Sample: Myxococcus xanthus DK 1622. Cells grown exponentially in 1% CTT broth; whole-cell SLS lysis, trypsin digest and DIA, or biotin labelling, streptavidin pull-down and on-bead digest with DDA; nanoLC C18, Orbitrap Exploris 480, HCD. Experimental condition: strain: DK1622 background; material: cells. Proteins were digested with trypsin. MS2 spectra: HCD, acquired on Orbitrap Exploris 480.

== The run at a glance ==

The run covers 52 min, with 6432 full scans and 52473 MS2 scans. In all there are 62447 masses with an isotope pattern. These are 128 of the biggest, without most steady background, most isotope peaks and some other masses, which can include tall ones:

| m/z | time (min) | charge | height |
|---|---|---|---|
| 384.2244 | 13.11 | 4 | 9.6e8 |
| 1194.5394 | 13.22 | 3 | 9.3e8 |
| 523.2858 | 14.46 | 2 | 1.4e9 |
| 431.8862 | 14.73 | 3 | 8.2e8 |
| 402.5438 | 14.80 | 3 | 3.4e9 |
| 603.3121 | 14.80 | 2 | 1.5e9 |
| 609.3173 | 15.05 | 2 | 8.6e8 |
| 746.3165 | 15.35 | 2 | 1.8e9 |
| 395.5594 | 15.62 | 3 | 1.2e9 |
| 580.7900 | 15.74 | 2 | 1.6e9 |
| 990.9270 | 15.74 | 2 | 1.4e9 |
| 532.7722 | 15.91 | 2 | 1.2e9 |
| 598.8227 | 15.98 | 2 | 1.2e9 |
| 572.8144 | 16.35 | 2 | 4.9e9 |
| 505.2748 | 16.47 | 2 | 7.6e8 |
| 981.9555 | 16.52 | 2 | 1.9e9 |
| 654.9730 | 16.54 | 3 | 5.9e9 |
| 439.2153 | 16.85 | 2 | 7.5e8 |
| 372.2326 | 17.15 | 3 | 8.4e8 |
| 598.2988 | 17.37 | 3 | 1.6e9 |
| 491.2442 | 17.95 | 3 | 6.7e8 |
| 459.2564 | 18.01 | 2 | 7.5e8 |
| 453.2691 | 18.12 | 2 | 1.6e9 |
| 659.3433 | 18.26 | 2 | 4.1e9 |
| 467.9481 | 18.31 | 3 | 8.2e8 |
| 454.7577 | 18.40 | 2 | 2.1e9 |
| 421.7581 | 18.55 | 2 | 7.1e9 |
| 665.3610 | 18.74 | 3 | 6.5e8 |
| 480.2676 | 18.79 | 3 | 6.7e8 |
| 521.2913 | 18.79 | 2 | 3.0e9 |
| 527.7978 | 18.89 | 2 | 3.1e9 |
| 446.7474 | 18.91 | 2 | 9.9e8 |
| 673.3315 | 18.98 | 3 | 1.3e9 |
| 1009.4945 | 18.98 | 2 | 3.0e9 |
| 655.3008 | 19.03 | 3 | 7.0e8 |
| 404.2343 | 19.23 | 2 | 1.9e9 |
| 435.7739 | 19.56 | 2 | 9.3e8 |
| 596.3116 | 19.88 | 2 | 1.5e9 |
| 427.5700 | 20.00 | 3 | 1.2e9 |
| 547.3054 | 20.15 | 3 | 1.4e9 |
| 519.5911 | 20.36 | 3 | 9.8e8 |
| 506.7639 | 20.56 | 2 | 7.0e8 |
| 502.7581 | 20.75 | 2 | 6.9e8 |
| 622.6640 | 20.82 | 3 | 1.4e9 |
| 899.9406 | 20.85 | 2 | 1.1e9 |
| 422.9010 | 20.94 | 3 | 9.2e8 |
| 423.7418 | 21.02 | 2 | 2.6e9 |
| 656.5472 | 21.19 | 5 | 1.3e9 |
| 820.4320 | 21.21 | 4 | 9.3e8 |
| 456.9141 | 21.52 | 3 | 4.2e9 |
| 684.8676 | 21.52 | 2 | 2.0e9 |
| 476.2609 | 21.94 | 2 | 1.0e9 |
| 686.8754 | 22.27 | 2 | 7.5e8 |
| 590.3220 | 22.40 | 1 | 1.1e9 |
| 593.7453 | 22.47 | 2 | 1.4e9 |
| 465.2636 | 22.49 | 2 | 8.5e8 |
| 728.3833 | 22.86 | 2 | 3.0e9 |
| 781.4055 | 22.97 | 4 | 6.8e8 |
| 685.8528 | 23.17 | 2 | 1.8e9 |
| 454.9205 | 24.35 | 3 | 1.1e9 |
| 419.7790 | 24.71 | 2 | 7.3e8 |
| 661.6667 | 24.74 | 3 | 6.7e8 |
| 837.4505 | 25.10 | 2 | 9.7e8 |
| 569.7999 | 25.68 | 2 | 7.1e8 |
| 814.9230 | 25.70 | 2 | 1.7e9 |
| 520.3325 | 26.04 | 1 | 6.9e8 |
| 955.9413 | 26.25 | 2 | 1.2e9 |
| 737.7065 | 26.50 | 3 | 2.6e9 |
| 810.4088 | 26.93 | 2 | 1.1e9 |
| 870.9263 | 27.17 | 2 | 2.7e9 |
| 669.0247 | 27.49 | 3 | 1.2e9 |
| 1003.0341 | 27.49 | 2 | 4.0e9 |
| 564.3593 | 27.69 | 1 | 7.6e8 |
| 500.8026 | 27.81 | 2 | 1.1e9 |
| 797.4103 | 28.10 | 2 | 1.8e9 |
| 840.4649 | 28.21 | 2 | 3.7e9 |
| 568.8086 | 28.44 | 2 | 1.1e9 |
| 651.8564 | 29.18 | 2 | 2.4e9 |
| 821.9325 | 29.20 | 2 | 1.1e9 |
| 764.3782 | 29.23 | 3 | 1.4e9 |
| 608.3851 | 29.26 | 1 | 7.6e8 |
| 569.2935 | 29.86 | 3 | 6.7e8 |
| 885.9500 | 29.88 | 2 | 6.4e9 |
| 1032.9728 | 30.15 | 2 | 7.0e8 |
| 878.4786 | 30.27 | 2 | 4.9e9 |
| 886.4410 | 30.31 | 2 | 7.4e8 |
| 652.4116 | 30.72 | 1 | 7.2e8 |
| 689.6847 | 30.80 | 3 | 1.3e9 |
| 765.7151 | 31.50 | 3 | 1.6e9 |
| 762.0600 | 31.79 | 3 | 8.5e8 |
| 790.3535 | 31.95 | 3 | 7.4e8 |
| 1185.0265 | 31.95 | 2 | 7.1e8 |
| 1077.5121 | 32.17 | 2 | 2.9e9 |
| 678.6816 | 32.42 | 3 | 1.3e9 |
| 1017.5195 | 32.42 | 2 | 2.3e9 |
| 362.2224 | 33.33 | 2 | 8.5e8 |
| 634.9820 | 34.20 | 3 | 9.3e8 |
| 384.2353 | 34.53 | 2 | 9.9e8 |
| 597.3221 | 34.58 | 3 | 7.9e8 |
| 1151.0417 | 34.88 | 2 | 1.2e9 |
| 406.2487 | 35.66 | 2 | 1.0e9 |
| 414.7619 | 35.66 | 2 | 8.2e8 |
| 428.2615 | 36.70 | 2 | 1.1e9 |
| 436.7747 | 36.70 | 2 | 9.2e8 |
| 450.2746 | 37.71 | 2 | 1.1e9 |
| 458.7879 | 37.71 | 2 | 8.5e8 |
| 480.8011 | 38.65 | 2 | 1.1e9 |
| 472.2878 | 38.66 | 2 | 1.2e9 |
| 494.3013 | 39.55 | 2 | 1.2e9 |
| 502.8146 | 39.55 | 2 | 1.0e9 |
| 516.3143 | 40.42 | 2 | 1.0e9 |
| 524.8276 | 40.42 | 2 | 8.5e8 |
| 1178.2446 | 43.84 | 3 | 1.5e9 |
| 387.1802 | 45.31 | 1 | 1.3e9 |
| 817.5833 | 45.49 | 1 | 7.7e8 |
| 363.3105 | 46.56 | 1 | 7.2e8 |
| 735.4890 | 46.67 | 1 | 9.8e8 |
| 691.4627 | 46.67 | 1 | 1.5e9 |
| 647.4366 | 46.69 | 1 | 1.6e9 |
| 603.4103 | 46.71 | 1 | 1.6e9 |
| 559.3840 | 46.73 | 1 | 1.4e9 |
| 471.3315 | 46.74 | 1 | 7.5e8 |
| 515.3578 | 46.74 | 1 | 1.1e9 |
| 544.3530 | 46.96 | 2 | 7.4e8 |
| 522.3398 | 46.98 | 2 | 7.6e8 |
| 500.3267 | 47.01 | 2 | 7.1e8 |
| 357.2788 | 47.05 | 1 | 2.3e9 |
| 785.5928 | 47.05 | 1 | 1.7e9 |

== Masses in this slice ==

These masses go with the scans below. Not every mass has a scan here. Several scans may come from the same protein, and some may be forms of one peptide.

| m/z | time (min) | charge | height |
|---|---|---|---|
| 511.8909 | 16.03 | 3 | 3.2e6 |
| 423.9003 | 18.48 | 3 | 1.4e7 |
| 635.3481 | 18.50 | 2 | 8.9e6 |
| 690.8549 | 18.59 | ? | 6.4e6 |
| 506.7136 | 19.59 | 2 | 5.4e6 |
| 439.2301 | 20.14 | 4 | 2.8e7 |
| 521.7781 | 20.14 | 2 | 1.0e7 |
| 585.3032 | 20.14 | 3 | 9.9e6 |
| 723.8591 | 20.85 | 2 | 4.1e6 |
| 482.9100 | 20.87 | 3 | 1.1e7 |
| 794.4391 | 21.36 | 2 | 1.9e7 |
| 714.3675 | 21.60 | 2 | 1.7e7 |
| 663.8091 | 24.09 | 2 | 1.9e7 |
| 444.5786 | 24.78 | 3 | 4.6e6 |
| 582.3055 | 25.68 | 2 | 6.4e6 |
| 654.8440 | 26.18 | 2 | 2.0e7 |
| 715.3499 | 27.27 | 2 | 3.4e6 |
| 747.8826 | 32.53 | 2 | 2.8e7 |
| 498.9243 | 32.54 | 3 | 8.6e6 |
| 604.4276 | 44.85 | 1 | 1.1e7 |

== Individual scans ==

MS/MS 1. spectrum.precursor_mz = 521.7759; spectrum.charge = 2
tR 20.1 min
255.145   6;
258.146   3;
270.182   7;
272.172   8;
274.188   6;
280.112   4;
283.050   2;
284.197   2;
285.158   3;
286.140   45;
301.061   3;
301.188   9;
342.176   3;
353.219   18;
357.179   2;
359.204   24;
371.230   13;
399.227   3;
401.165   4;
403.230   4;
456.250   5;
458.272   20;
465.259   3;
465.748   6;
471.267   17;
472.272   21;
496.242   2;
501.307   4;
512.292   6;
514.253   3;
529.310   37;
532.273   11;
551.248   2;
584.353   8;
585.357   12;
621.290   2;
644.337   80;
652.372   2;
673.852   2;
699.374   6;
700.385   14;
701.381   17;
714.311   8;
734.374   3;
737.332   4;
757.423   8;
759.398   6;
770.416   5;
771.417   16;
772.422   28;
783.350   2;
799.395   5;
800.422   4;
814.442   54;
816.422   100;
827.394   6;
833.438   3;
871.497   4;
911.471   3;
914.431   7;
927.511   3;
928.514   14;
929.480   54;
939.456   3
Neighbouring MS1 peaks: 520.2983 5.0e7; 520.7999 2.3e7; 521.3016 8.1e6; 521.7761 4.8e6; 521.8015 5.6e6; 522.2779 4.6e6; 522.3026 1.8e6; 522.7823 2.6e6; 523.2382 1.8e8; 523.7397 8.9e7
What each peak is: 255.145 (y2-NH3) | 258.146 (a3) | 272.172 (y2) | 286.140 (b3) | 342.176 (y3-NH3) | 357.179 (internal-GLDA) | 359.204 (y3) | 371.230 (a4) | 399.227 (b4) | 401.165 (internal-DGLD) | 458.272 (y4) | 496.242 (b5-H2O) | 514.253 (b5) | 529.310 (y5) | 644.337 (y6) | 757.423 (y7) | 814.442 (y8)
First choice: LDGLDAVSPR (probable)
Source protein: Non-ribosomal peptide synthase (MXAN_4598, Q1D3K7)
Looks chimeric with: LGVADLPAQR/2 at m/z 520.30, with 270.182 (b3) | 471.267 (y4) | 584.353 (y5) | 699.374 (y6) | 770.416 (y7)

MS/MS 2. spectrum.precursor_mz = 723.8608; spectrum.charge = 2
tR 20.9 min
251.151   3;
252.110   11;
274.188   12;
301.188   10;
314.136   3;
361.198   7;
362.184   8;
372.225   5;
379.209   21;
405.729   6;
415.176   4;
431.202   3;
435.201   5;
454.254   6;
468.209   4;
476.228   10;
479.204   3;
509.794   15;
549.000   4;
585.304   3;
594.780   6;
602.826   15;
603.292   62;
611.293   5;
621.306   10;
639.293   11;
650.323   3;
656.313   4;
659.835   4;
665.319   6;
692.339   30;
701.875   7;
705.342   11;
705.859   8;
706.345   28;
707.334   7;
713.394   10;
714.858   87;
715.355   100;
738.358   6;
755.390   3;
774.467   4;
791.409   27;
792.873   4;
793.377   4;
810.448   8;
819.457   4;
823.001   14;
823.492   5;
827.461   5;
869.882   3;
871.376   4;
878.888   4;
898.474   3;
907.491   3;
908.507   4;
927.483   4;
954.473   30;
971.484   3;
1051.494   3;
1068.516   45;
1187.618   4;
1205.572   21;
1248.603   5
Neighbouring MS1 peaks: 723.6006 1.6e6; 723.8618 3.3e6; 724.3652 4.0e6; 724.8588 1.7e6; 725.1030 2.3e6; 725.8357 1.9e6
What each peak is: 251.151 (internal-LH) | 252.110 (internal-HN) | 361.198 (b3-H2O) | 362.184 (b3-NH3) | 379.209 (b3) | 415.176 (internal-HNY) | 435.201 (y3) | 476.228 (b4-NH3) | 594.780 (y10-NH3²⁺) | 603.292 (y10²⁺) | 621.306 (y5) | 639.293 (b5-NH3) | 656.313 (b5) | 659.835 (y11²⁺) | 692.339 (y6) | 714.858 (p-H2O²⁺) | 715.355 (p-NH3²⁺) | 738.358 (b6-NH3) | 755.390 (b6) | 791.409 (y7) | 954.473 (y8) | 1051.494 (y9-NH3) | 1068.516 (y9) | 1205.572 (y10)
First choice: QLHNYVASVMER (confident)
Source protein: Non-ribosomal peptide synthase (MXAN_4598, Q1D3K7)

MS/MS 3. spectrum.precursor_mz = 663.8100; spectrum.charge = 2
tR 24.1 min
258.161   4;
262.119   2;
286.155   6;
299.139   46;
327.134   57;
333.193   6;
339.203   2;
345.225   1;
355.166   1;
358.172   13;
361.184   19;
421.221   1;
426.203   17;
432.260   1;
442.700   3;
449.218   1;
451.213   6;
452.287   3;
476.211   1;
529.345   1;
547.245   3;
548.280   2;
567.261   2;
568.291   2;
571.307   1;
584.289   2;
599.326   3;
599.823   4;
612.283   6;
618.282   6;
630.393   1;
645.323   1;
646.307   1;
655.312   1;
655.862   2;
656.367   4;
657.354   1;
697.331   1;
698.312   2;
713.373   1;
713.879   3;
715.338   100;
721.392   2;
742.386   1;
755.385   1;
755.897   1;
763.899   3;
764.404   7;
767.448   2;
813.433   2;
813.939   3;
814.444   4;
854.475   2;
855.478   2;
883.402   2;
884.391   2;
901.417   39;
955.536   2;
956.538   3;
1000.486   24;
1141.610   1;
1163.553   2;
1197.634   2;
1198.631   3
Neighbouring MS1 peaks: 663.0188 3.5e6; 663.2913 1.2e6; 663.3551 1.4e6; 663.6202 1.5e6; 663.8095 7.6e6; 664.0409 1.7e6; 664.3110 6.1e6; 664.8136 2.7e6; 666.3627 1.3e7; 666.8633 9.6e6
What each peak is: 258.161 (internal-VW-CO) | 286.155 (internal-VW) | 299.139 (a2) | 327.134 (b2) | 358.172 (y7²⁺) | 361.184 (y3) | 426.203 (b3) | 442.700 (y8-NH3²⁺) | 449.218 (internal-YVW) | 451.213 (y8²⁺) | 476.211 (y4) | 547.245 (y5) | 584.289 (a4) | 612.283 (b4) | 618.282 (y6) | 697.331 (y7-H2O) | 698.312 (y7-NH3) | 715.338 (y7) | 883.402 (y8-H2O) | 884.391 (y8-NH3) | 901.417 (y8) | 1000.486 (y9) | 1163.553 (y10)
First choice: YYVWPAADGER (confident)
Source protein: Non-ribosomal peptide synthase (MXAN_4598, Q1D3K7)
Looks chimeric with: VGGFVTDLGGQTSHTAIVAR/3 at m/z 662.69, with 345.225 (y3) | 529.345 (y5) | 630.393 (y6) | 767.448 (y7) | 955.536 (y9) | 1197.634 (y12)

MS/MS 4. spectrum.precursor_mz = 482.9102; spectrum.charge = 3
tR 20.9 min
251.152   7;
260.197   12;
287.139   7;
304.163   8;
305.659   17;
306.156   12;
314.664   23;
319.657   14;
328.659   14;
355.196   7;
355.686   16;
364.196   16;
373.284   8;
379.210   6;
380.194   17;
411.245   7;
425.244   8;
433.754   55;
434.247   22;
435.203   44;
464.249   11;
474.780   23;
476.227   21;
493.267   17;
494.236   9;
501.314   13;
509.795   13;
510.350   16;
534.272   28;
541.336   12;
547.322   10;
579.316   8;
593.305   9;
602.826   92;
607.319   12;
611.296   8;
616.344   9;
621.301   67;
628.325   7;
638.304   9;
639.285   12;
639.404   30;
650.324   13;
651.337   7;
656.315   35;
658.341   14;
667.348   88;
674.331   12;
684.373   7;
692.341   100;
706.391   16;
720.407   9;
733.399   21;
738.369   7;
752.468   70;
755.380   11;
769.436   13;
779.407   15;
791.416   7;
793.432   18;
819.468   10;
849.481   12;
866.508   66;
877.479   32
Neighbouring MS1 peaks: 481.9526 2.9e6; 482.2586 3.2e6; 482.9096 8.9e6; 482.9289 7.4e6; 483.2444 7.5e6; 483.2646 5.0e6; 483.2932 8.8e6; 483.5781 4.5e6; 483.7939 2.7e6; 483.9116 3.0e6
The same neutral mass as scan 2, at another charge and at about the same time. Recurring here: scan 2's b3, b5, b6, y3, y5, y6 and y7.
What each peak is: 287.139 (y2-NH3) | 304.163 (y2) | 319.657 (b5-H2O²⁺) | 328.659 (b5²⁺) | 379.210 (b3) | 435.203 (y3) | 476.227 (b4-NH3) | 534.272 (y4) | 621.301 (y5) | 628.325 (a5) | 638.304 (b5-H2O) | 639.285 (b5-NH3) | 656.315 (b5) | 674.331 (y6-H2O) | 692.341 (y6) | 738.369 (b6-NH3) | 755.380 (b6) | 791.416 (y7)
First choice: QLHNYVASVMER (confident)
Source protein: Non-ribosomal peptide synthase (MXAN_4598, Q1D3K7)

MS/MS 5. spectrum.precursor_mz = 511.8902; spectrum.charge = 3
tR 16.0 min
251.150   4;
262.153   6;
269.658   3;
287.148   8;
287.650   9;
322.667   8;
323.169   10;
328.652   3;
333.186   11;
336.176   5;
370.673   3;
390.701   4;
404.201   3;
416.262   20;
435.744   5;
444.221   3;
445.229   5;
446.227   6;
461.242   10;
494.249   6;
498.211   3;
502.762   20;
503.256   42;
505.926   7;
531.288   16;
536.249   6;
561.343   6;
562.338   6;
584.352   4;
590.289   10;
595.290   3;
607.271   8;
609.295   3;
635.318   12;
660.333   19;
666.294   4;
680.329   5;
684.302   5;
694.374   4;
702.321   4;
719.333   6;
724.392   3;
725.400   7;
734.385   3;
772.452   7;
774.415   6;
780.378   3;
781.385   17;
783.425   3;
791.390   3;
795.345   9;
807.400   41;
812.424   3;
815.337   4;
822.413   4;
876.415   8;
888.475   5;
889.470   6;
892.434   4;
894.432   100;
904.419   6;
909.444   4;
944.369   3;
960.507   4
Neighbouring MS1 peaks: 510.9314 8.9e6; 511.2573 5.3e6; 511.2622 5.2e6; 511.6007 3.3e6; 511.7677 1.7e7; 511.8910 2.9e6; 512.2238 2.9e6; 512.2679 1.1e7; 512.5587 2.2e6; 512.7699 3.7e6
What each peak is: 262.153 (y2) | 333.186 (y3) | 444.221 (y4-NH3) | 461.242 (y4) | 498.211 (b4) | 590.289 (y5) | 666.294 (b5-H2O) | 684.302 (b5) | 719.333 (y6) | 815.337 (b6) | 944.369 (b7)
First choice: C[+57.0215]VHTWMEEQASR (probable)
Source protein: Non-ribosomal peptide synthase (MXAN_4598, Q1D3K7)

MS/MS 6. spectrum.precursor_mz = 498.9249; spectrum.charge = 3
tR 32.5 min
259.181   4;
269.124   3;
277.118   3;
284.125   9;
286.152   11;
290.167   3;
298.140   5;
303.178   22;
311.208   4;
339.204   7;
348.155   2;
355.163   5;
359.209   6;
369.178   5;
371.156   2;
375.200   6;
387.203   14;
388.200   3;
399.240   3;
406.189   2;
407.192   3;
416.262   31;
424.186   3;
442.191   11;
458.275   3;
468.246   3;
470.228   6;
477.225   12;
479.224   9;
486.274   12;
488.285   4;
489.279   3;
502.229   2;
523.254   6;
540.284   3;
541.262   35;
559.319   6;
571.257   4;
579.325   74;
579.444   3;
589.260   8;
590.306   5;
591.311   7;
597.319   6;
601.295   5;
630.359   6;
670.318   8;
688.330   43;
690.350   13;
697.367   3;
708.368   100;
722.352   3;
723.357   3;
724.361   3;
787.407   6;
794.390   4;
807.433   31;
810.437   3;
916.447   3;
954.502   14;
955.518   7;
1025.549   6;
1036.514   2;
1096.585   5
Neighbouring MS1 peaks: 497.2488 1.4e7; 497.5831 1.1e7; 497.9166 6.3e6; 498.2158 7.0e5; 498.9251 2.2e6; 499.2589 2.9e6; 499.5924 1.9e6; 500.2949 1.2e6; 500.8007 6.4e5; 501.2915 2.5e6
What each peak is: 284.125 (b3-H2O) | 286.152 (y2-NH3) | 290.167 (y4²⁺) | 303.178 (y2) | 355.163 (internal-DPAA) | 371.156 (internal-SDPA) | 387.203 (internal-PAAF) | 399.240 (y3-NH3) | 416.262 (y3) | 470.228 (b5) | 486.274 (internal-PAAFV) | 523.254 (b6-H2O) | 540.284 (y9-NH3²⁺) | 541.262 (b6) | 579.325 (y4) | 597.319 (y10²⁺) | 670.318 (b7-H2O) | 688.330 (b7) | 708.368 (y5) | 787.407 (b8) | 807.433 (y6) | 916.447 (b9) | 954.502 (y7) | 1025.549 (y8) | 1096.585 (y9)
First choice: VSDPAAFVEYLQR (confident)
Source protein: Non-ribosomal peptide synthase (MXAN_4598, Q1D3K7)

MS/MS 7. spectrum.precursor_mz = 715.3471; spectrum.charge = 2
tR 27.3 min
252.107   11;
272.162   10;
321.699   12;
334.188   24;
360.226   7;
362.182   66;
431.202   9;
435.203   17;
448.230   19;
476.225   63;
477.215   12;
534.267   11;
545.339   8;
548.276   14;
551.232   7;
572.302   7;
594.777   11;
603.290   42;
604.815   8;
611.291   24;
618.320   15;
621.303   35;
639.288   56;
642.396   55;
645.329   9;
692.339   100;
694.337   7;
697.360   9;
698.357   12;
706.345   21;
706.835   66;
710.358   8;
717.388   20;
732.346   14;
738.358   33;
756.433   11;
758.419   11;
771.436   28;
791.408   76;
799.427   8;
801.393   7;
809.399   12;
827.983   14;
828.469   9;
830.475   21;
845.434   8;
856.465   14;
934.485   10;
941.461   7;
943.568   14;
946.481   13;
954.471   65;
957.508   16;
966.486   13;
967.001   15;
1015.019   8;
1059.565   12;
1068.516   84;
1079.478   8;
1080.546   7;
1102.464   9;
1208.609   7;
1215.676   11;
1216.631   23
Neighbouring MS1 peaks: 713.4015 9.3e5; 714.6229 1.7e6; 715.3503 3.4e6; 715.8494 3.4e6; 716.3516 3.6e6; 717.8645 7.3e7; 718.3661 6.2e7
Relative to scan 2, the neutral mass is about 17.03 Da lighter. Recurring here: that scan's y3, y5, y6, y7, y8, y9 and y10²⁺. Moved by the same mass: scan 2's b3 to 362.182, b5 to 639.288, b6 to 738.358.
What each peak is: 252.107 (internal-HN) | 334.188 (a3) | 362.182 (b3) | 435.203 (y3) | 448.230 (a4) | 476.225 (b4) | 534.267 (y4) | 594.777 (y10-NH3²⁺) | 603.290 (y10²⁺) | 611.291 (a5) | 621.303 (y5) | 639.288 (b5) | 692.339 (y6) | 706.345 (p-H2O²⁺) | 706.835 (p-NH3²⁺) | 710.358 (a6) | 738.358 (b6) | 791.408 (y7) | 809.399 (b7) | 954.471 (y8) | 1068.516 (y9)
First choice: [-17.0265]-QLHNYVASVMER (confident)
Source protein: Non-ribosomal peptide synthase (MXAN_4598, Q1D3K7)

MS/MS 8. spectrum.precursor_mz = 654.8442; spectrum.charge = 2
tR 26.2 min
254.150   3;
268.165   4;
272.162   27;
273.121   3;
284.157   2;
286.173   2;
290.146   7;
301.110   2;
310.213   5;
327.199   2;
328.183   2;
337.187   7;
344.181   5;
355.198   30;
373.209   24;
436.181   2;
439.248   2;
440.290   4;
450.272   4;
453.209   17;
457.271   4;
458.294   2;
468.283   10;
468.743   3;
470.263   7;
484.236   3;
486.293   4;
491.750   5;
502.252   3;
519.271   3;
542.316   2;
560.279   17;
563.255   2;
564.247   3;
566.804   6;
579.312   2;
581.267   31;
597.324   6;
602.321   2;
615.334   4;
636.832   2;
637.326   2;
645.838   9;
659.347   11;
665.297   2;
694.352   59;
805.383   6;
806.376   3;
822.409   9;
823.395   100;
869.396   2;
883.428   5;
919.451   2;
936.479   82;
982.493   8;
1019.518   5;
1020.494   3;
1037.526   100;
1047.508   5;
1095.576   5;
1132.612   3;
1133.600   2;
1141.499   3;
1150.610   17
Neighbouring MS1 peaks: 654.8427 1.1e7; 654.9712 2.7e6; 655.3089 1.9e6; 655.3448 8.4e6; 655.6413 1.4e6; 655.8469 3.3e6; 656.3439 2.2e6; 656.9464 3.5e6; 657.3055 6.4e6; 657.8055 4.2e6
What each peak is: 254.150 (b3-H2O) | 272.162 (b3) | 273.121 (y2-NH3) | 290.146 (y2) | 344.181 (internal-TLE) | 355.198 (b4-H2O) | 373.209 (b4) | 436.181 (y3-NH3) | 453.209 (y3) | 458.294 (a5) | 468.283 (b5-H2O) | 468.743 (y7²⁺) | 486.293 (b5) | 519.271 (y8²⁺) | 563.255 (y4-H2O) | 564.247 (y4-NH3) | 566.804 (y9-H2O²⁺) | 581.267 (y4) | 597.324 (b6-H2O) | 602.321 (y10-H2O²⁺) | 615.334 (b6) | 645.838 (p-H2O²⁺) | 694.352 (y5) | 805.383 (y6-H2O) | 806.376 (y6-NH3) | 823.395 (y6) | 919.451 (y7-NH3) | 936.479 (y7) | 1019.518 (y8-H2O) | 1020.494 (y8-NH3) | 1037.526 (y8) | 1150.610 (y9)
First choice: SALTLELQYDR (confident)
Source protein: Non-ribosomal peptide synthase (MXAN_4598, Q1D3K7)

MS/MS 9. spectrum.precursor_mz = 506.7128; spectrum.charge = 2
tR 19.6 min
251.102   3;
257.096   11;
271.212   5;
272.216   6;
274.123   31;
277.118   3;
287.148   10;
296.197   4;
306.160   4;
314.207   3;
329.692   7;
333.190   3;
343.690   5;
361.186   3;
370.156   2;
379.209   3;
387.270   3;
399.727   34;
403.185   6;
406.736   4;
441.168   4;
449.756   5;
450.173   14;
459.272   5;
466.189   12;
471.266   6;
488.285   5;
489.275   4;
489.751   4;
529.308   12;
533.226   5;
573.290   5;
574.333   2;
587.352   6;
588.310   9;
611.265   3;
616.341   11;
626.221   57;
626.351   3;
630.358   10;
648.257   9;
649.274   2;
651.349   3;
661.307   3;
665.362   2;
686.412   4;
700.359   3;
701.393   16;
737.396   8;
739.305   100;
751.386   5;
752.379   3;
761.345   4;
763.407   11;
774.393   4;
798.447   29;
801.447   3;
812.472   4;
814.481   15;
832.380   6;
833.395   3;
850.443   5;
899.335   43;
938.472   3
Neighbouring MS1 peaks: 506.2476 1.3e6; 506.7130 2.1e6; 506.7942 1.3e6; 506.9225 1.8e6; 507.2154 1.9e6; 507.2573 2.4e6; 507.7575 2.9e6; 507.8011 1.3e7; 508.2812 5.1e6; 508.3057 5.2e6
What each peak is: 274.123 (b2) | 306.160 (y2) | 370.156 (y5²⁺) | 450.173 (y6²⁺) | 466.189 (y3) | 626.221 (y4) | 739.305 (y5) | 899.335 (y6)
First choice: LC[+57.0215]LC[+57.0215]C[+57.0215]MR (confident)
Source protein: Non-ribosomal peptide synthase (MXAN_4598, Q1D3K7)

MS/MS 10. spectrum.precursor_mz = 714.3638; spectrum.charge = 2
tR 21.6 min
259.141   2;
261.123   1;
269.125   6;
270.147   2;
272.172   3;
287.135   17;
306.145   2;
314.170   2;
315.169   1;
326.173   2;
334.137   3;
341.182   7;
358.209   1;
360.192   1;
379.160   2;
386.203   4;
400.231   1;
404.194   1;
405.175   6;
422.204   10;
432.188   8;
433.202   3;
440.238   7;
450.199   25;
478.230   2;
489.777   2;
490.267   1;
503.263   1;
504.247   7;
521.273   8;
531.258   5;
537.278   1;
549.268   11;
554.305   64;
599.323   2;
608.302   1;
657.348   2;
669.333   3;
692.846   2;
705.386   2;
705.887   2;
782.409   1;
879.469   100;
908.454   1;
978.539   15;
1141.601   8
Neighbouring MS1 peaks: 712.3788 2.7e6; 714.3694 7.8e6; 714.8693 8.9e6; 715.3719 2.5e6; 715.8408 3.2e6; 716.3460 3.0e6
What each peak is: 259.141 (a4) | 269.125 (b4-H2O) | 272.172 (y2) | 287.135 (b4) | 306.145 (internal-AAY) | 326.173 (internal-PLD) | 360.192 (internal-YVP) | 400.231 (y3) | 422.204 (a5) | 432.188 (b5-H2O) | 440.238 (y8²⁺) | 450.199 (b5) | 489.777 (y9²⁺) | 521.273 (a6) | 531.258 (b6-H2O) | 537.278 (y5-NH3) | 549.268 (b6) | 554.305 (y5) | 608.302 (internal-PLDPGQ) | 669.333 (y6) | 782.409 (y7) | 879.469 (y8) | 978.539 (y9) | 1141.601 (y10)
First choice: SGAAYVPLDPGQPR (probable)
Source protein: Non-ribosomal peptide synthase (MXAN_4598, Q1D3K7)

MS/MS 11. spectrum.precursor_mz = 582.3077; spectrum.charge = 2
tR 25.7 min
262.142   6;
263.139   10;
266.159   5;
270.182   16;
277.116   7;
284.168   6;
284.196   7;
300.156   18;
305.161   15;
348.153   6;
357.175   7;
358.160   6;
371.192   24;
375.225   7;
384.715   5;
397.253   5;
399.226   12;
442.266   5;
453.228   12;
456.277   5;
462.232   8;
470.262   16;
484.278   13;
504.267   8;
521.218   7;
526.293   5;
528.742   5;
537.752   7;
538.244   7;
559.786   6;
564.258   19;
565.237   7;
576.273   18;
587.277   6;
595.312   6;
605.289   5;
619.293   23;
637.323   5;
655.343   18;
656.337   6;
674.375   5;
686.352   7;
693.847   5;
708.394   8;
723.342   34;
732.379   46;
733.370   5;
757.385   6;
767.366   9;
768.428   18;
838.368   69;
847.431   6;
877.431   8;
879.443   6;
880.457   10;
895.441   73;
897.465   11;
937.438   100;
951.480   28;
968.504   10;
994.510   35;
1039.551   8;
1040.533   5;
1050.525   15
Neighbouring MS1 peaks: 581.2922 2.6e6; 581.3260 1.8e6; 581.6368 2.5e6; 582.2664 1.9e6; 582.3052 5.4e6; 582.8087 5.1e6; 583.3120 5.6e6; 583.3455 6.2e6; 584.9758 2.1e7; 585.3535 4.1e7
What each peak is: 462.232 (y4) | 576.273 (y5) | 723.342 (y6) | 838.368 (y7) | 937.438 (y8) | 1050.525 (y9)
First choice: LLVDFNATDR (confident)
Source protein: Non-ribosomal peptide synthase (MXAN_4598, Q1D3K7)

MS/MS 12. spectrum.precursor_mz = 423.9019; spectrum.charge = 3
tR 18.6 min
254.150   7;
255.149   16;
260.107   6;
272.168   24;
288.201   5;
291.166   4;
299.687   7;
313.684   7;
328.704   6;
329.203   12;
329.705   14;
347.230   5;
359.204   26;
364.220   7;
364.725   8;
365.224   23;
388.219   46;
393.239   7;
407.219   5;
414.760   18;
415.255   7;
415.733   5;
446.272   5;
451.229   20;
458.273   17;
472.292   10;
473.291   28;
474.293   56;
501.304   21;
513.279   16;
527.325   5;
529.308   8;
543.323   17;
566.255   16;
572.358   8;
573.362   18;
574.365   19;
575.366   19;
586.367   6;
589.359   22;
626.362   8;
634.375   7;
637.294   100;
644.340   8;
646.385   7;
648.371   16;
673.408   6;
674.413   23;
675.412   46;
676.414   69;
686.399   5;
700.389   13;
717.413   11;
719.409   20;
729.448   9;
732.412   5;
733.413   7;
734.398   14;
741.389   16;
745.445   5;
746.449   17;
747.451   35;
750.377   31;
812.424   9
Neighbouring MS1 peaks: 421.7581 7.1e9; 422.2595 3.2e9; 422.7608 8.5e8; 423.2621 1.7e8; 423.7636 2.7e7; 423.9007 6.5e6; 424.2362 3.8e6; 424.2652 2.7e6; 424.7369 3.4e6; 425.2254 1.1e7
Against scan 1, this peptide measures about 227.15 Da heavier. Shared peaks include scan 1's y2, y3, y4, y5 and y6. Moved by the same mass: that scan's b3 to 513.279 (b5 here), b4 to 626.362 (b6 here), b5 to 741.389 (b7 here).
What each peak is: 255.149 (y2-NH3) | 272.168 (y2) | 313.684 (b6²⁺) | 359.204 (y3) | 458.273 (y4) | 513.279 (b5) | 529.308 (y5) | 626.362 (b6) | 644.340 (y6) | 741.389 (b7) | 812.424 (b8)
First choice: ARLDGLDAVSPR (probable)
Source protein: Non-ribosomal peptide synthase (MXAN_4598, Q1D3K7)

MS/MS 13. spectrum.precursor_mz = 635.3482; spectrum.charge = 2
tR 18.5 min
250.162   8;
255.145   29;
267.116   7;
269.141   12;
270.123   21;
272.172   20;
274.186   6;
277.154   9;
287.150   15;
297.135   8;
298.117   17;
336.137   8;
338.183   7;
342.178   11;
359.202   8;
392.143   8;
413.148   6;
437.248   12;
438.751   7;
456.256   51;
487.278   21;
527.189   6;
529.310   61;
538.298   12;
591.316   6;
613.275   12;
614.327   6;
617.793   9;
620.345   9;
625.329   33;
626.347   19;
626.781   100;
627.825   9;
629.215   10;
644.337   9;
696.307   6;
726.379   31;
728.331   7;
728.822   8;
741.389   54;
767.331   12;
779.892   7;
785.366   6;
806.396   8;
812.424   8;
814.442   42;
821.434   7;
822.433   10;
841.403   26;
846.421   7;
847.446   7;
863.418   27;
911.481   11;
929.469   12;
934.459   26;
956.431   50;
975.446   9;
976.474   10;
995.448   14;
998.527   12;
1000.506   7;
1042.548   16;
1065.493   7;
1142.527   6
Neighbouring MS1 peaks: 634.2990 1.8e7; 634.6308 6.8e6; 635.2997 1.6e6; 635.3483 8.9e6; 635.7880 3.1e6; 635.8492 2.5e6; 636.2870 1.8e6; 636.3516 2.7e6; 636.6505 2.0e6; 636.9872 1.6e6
The same neutral mass as scan 12, in a different charge state and at about the same time. The peaks in common include scan 12's b7, b8, y2, y3, y5 and y6.
What each peak is: 255.145 (y2-NH3) | 272.172 (y2) | 342.178 (y3-NH3) | 359.202 (y3) | 456.256 (b4) | 529.310 (y5) | 591.316 (y11-NH3²⁺) | 626.347 (p-H2O²⁺) | 644.337 (y6) | 741.389 (b7) | 812.424 (b8) | 814.442 (y8) | 929.469 (y9) | 998.527 (b10) | 1042.548 (y10)
First choice: ARLDGLDAVSPR (confident)
Source protein: Non-ribosomal peptide synthase (MXAN_4598, Q1D3K7)

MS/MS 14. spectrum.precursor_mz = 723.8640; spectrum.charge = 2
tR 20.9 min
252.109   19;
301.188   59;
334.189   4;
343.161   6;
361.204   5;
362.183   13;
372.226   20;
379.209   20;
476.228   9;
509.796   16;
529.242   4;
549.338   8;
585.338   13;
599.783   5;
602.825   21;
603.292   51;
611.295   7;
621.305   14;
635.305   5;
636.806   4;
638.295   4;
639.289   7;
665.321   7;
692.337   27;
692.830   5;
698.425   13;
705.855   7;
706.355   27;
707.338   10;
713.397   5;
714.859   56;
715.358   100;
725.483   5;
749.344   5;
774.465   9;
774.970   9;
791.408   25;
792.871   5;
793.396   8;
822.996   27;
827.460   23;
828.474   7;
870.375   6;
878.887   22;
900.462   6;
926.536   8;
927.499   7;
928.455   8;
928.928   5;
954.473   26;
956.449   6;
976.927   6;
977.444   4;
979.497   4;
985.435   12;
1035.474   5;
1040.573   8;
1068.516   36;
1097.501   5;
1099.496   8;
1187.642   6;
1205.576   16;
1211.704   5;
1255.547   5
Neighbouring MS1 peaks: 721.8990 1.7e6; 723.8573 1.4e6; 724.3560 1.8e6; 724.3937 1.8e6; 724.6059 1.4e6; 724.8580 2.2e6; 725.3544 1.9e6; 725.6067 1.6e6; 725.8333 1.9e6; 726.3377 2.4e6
The same neutral mass as scan 4, in a different charge state and at about the same time. Shared peaks include scan 4's b3, y5, y6 and y7.
What each peak is: 252.109 (internal-HN) | 362.183 (b3-NH3) | 379.209 (b3) | 476.228 (b4-NH3) | 603.292 (y10²⁺) | 621.305 (y5) | 636.806 (b11²⁺) | 639.289 (b5-NH3) | 692.337 (y6) | 714.859 (p-H2O²⁺) | 791.408 (y7) | 954.473 (y8) | 1068.516 (y9) | 1205.576 (y10)
First choice: QLHNYVASVMER (confident)
Source protein: Non-ribosomal peptide synthase (MXAN_4598, Q1D3K7)

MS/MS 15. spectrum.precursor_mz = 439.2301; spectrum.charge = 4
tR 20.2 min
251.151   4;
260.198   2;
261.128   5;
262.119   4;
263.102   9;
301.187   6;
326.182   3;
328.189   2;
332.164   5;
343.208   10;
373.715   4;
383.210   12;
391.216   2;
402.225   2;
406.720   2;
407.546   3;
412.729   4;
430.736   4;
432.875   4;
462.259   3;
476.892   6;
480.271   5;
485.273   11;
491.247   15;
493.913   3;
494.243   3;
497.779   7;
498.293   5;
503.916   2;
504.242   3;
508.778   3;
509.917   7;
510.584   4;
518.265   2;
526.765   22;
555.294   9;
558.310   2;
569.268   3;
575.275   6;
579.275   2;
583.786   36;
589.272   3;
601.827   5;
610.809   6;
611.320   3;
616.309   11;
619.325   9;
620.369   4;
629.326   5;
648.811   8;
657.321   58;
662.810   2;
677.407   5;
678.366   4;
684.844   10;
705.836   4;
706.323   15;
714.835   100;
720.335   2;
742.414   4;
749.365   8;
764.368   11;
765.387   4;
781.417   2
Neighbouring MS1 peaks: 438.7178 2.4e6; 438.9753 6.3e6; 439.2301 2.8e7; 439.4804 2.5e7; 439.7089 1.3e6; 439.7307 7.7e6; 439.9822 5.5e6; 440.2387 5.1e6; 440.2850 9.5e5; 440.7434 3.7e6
What each peak is: 262.119 (internal-FN) | 263.102 (internal-DF) | 326.182 (y3-NH3) | 328.189 (internal-LVD) | 343.208 (y3) | 383.210 (y6²⁺) | 462.259 (y4-H2O) | 476.892 (y12³⁺) | 480.271 (y4) | 491.247 (y8²⁺) | 509.917 (y13³⁺) | 526.765 (y9²⁺) | 575.275 (y10-NH3²⁺) | 583.786 (y10²⁺) | 648.811 (y11-NH3²⁺) | 657.321 (y11²⁺) | 705.836 (y12-H2O²⁺) | 706.323 (y12-NH3²⁺) | 714.835 (y12²⁺) | 764.368 (y13²⁺)
First choice: LLVDFNATDREHPAR (confident)
Source protein: Non-ribosomal peptide synthase (MXAN_4598, Q1D3K7)

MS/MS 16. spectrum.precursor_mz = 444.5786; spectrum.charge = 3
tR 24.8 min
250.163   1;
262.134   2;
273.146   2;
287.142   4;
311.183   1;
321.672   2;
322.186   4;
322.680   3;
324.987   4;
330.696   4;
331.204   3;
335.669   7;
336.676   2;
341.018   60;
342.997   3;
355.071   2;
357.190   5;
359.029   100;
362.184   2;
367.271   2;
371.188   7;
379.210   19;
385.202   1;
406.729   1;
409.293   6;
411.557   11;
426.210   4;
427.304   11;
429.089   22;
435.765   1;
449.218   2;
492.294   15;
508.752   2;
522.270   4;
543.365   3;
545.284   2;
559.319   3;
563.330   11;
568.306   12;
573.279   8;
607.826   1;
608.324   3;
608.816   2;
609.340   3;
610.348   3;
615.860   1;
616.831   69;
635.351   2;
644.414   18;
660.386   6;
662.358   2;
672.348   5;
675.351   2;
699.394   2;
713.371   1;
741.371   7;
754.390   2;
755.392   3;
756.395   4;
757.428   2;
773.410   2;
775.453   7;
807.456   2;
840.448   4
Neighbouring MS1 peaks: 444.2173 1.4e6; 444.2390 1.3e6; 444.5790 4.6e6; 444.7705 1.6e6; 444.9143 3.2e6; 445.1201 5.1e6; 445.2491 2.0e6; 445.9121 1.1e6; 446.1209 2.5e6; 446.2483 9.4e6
What each peak is: 311.183 (internal-PGR) | 322.186 (y2) | 330.696 (y6²⁺) | 336.676 (b6²⁺) | 362.184 (y3-NH3) | 379.210 (y3) | 385.202 (b7²⁺) | 411.557 (y11³⁺) | 426.210 (internal-PGRD) | 492.294 (y4) | 563.330 (y5) | 568.306 (y10²⁺) | 573.279 (internal-PGRDF) | 607.826 (y11-H2O²⁺) | 608.324 (y11-NH3²⁺) | 616.831 (y11²⁺) | 660.386 (y6) | 672.348 (b6) | 807.456 (y7) | 840.448 (b8)
First choice: VPGRDFPAIGFR (confident)
Source protein: Non-ribosomal peptide synthase (MXAN_4598, Q1D3K7)

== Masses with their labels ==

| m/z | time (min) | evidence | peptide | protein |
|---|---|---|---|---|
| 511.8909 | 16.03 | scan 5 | C[+57.0215]VHTWMEEQASR | Non-ribosomal peptide synthase (Q1D3K7) |
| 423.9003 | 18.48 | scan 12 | ARLDGLDAVSPR | Non-ribosomal peptide synthase (Q1D3K7) |
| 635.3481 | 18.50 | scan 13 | ARLDGLDAVSPR | Non-ribosomal peptide synthase (Q1D3K7) |
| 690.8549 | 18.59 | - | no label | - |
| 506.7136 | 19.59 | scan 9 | LC[+57.0215]LC[+57.0215]C[+57.0215]MR | Non-ribosomal peptide synthase (Q1D3K7) |
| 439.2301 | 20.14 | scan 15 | LLVDFNATDREHPAR | Non-ribosomal peptide synthase (Q1D3K7) |
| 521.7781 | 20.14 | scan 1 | LDGLDAVSPR | Non-ribosomal peptide synthase (Q1D3K7) |
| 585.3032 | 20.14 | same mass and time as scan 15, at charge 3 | LLVDFNATDREHPAR | Non-ribosomal peptide synthase (Q1D3K7) |
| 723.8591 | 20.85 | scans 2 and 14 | QLHNYVASVMER | Non-ribosomal peptide synthase (Q1D3K7) |
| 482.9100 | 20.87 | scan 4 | QLHNYVASVMER | Non-ribosomal peptide synthase (Q1D3K7) |
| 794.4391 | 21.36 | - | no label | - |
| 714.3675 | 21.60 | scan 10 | SGAAYVPLDPGQPR | Non-ribosomal peptide synthase (Q1D3K7) |
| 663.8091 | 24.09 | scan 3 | YYVWPAADGER | Non-ribosomal peptide synthase (Q1D3K7) |
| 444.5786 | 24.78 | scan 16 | VPGRDFPAIGFR | Non-ribosomal peptide synthase (Q1D3K7) |
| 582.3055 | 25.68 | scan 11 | LLVDFNATDR | Non-ribosomal peptide synthase (Q1D3K7) |
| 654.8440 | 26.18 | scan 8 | SALTLELQYDR | Non-ribosomal peptide synthase (Q1D3K7) |
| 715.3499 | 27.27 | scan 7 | [-17.0265]-QLHNYVASVMER | Non-ribosomal peptide synthase (Q1D3K7) |
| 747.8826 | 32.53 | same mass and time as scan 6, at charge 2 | VSDPAAFVEYLQR | Non-ribosomal peptide synthase (Q1D3K7) |
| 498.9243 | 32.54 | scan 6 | VSDPAAFVEYLQR | Non-ribosomal peptide synthase (Q1D3K7) |
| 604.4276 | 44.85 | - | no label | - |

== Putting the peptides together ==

- Scans 1, 2, 3, 4, 5, 6, 7, 8, 9, 10, 11, 12, 13, 14, 15 and 16: 12 peptides of Non-ribosomal peptide synthase (MXAN_4598, Q1D3K7). These scans cover residues 329-351, 380-386, 389-399, 427-438, 443-469, 530-543, 624-635 and 677-689 of its 1515 residues.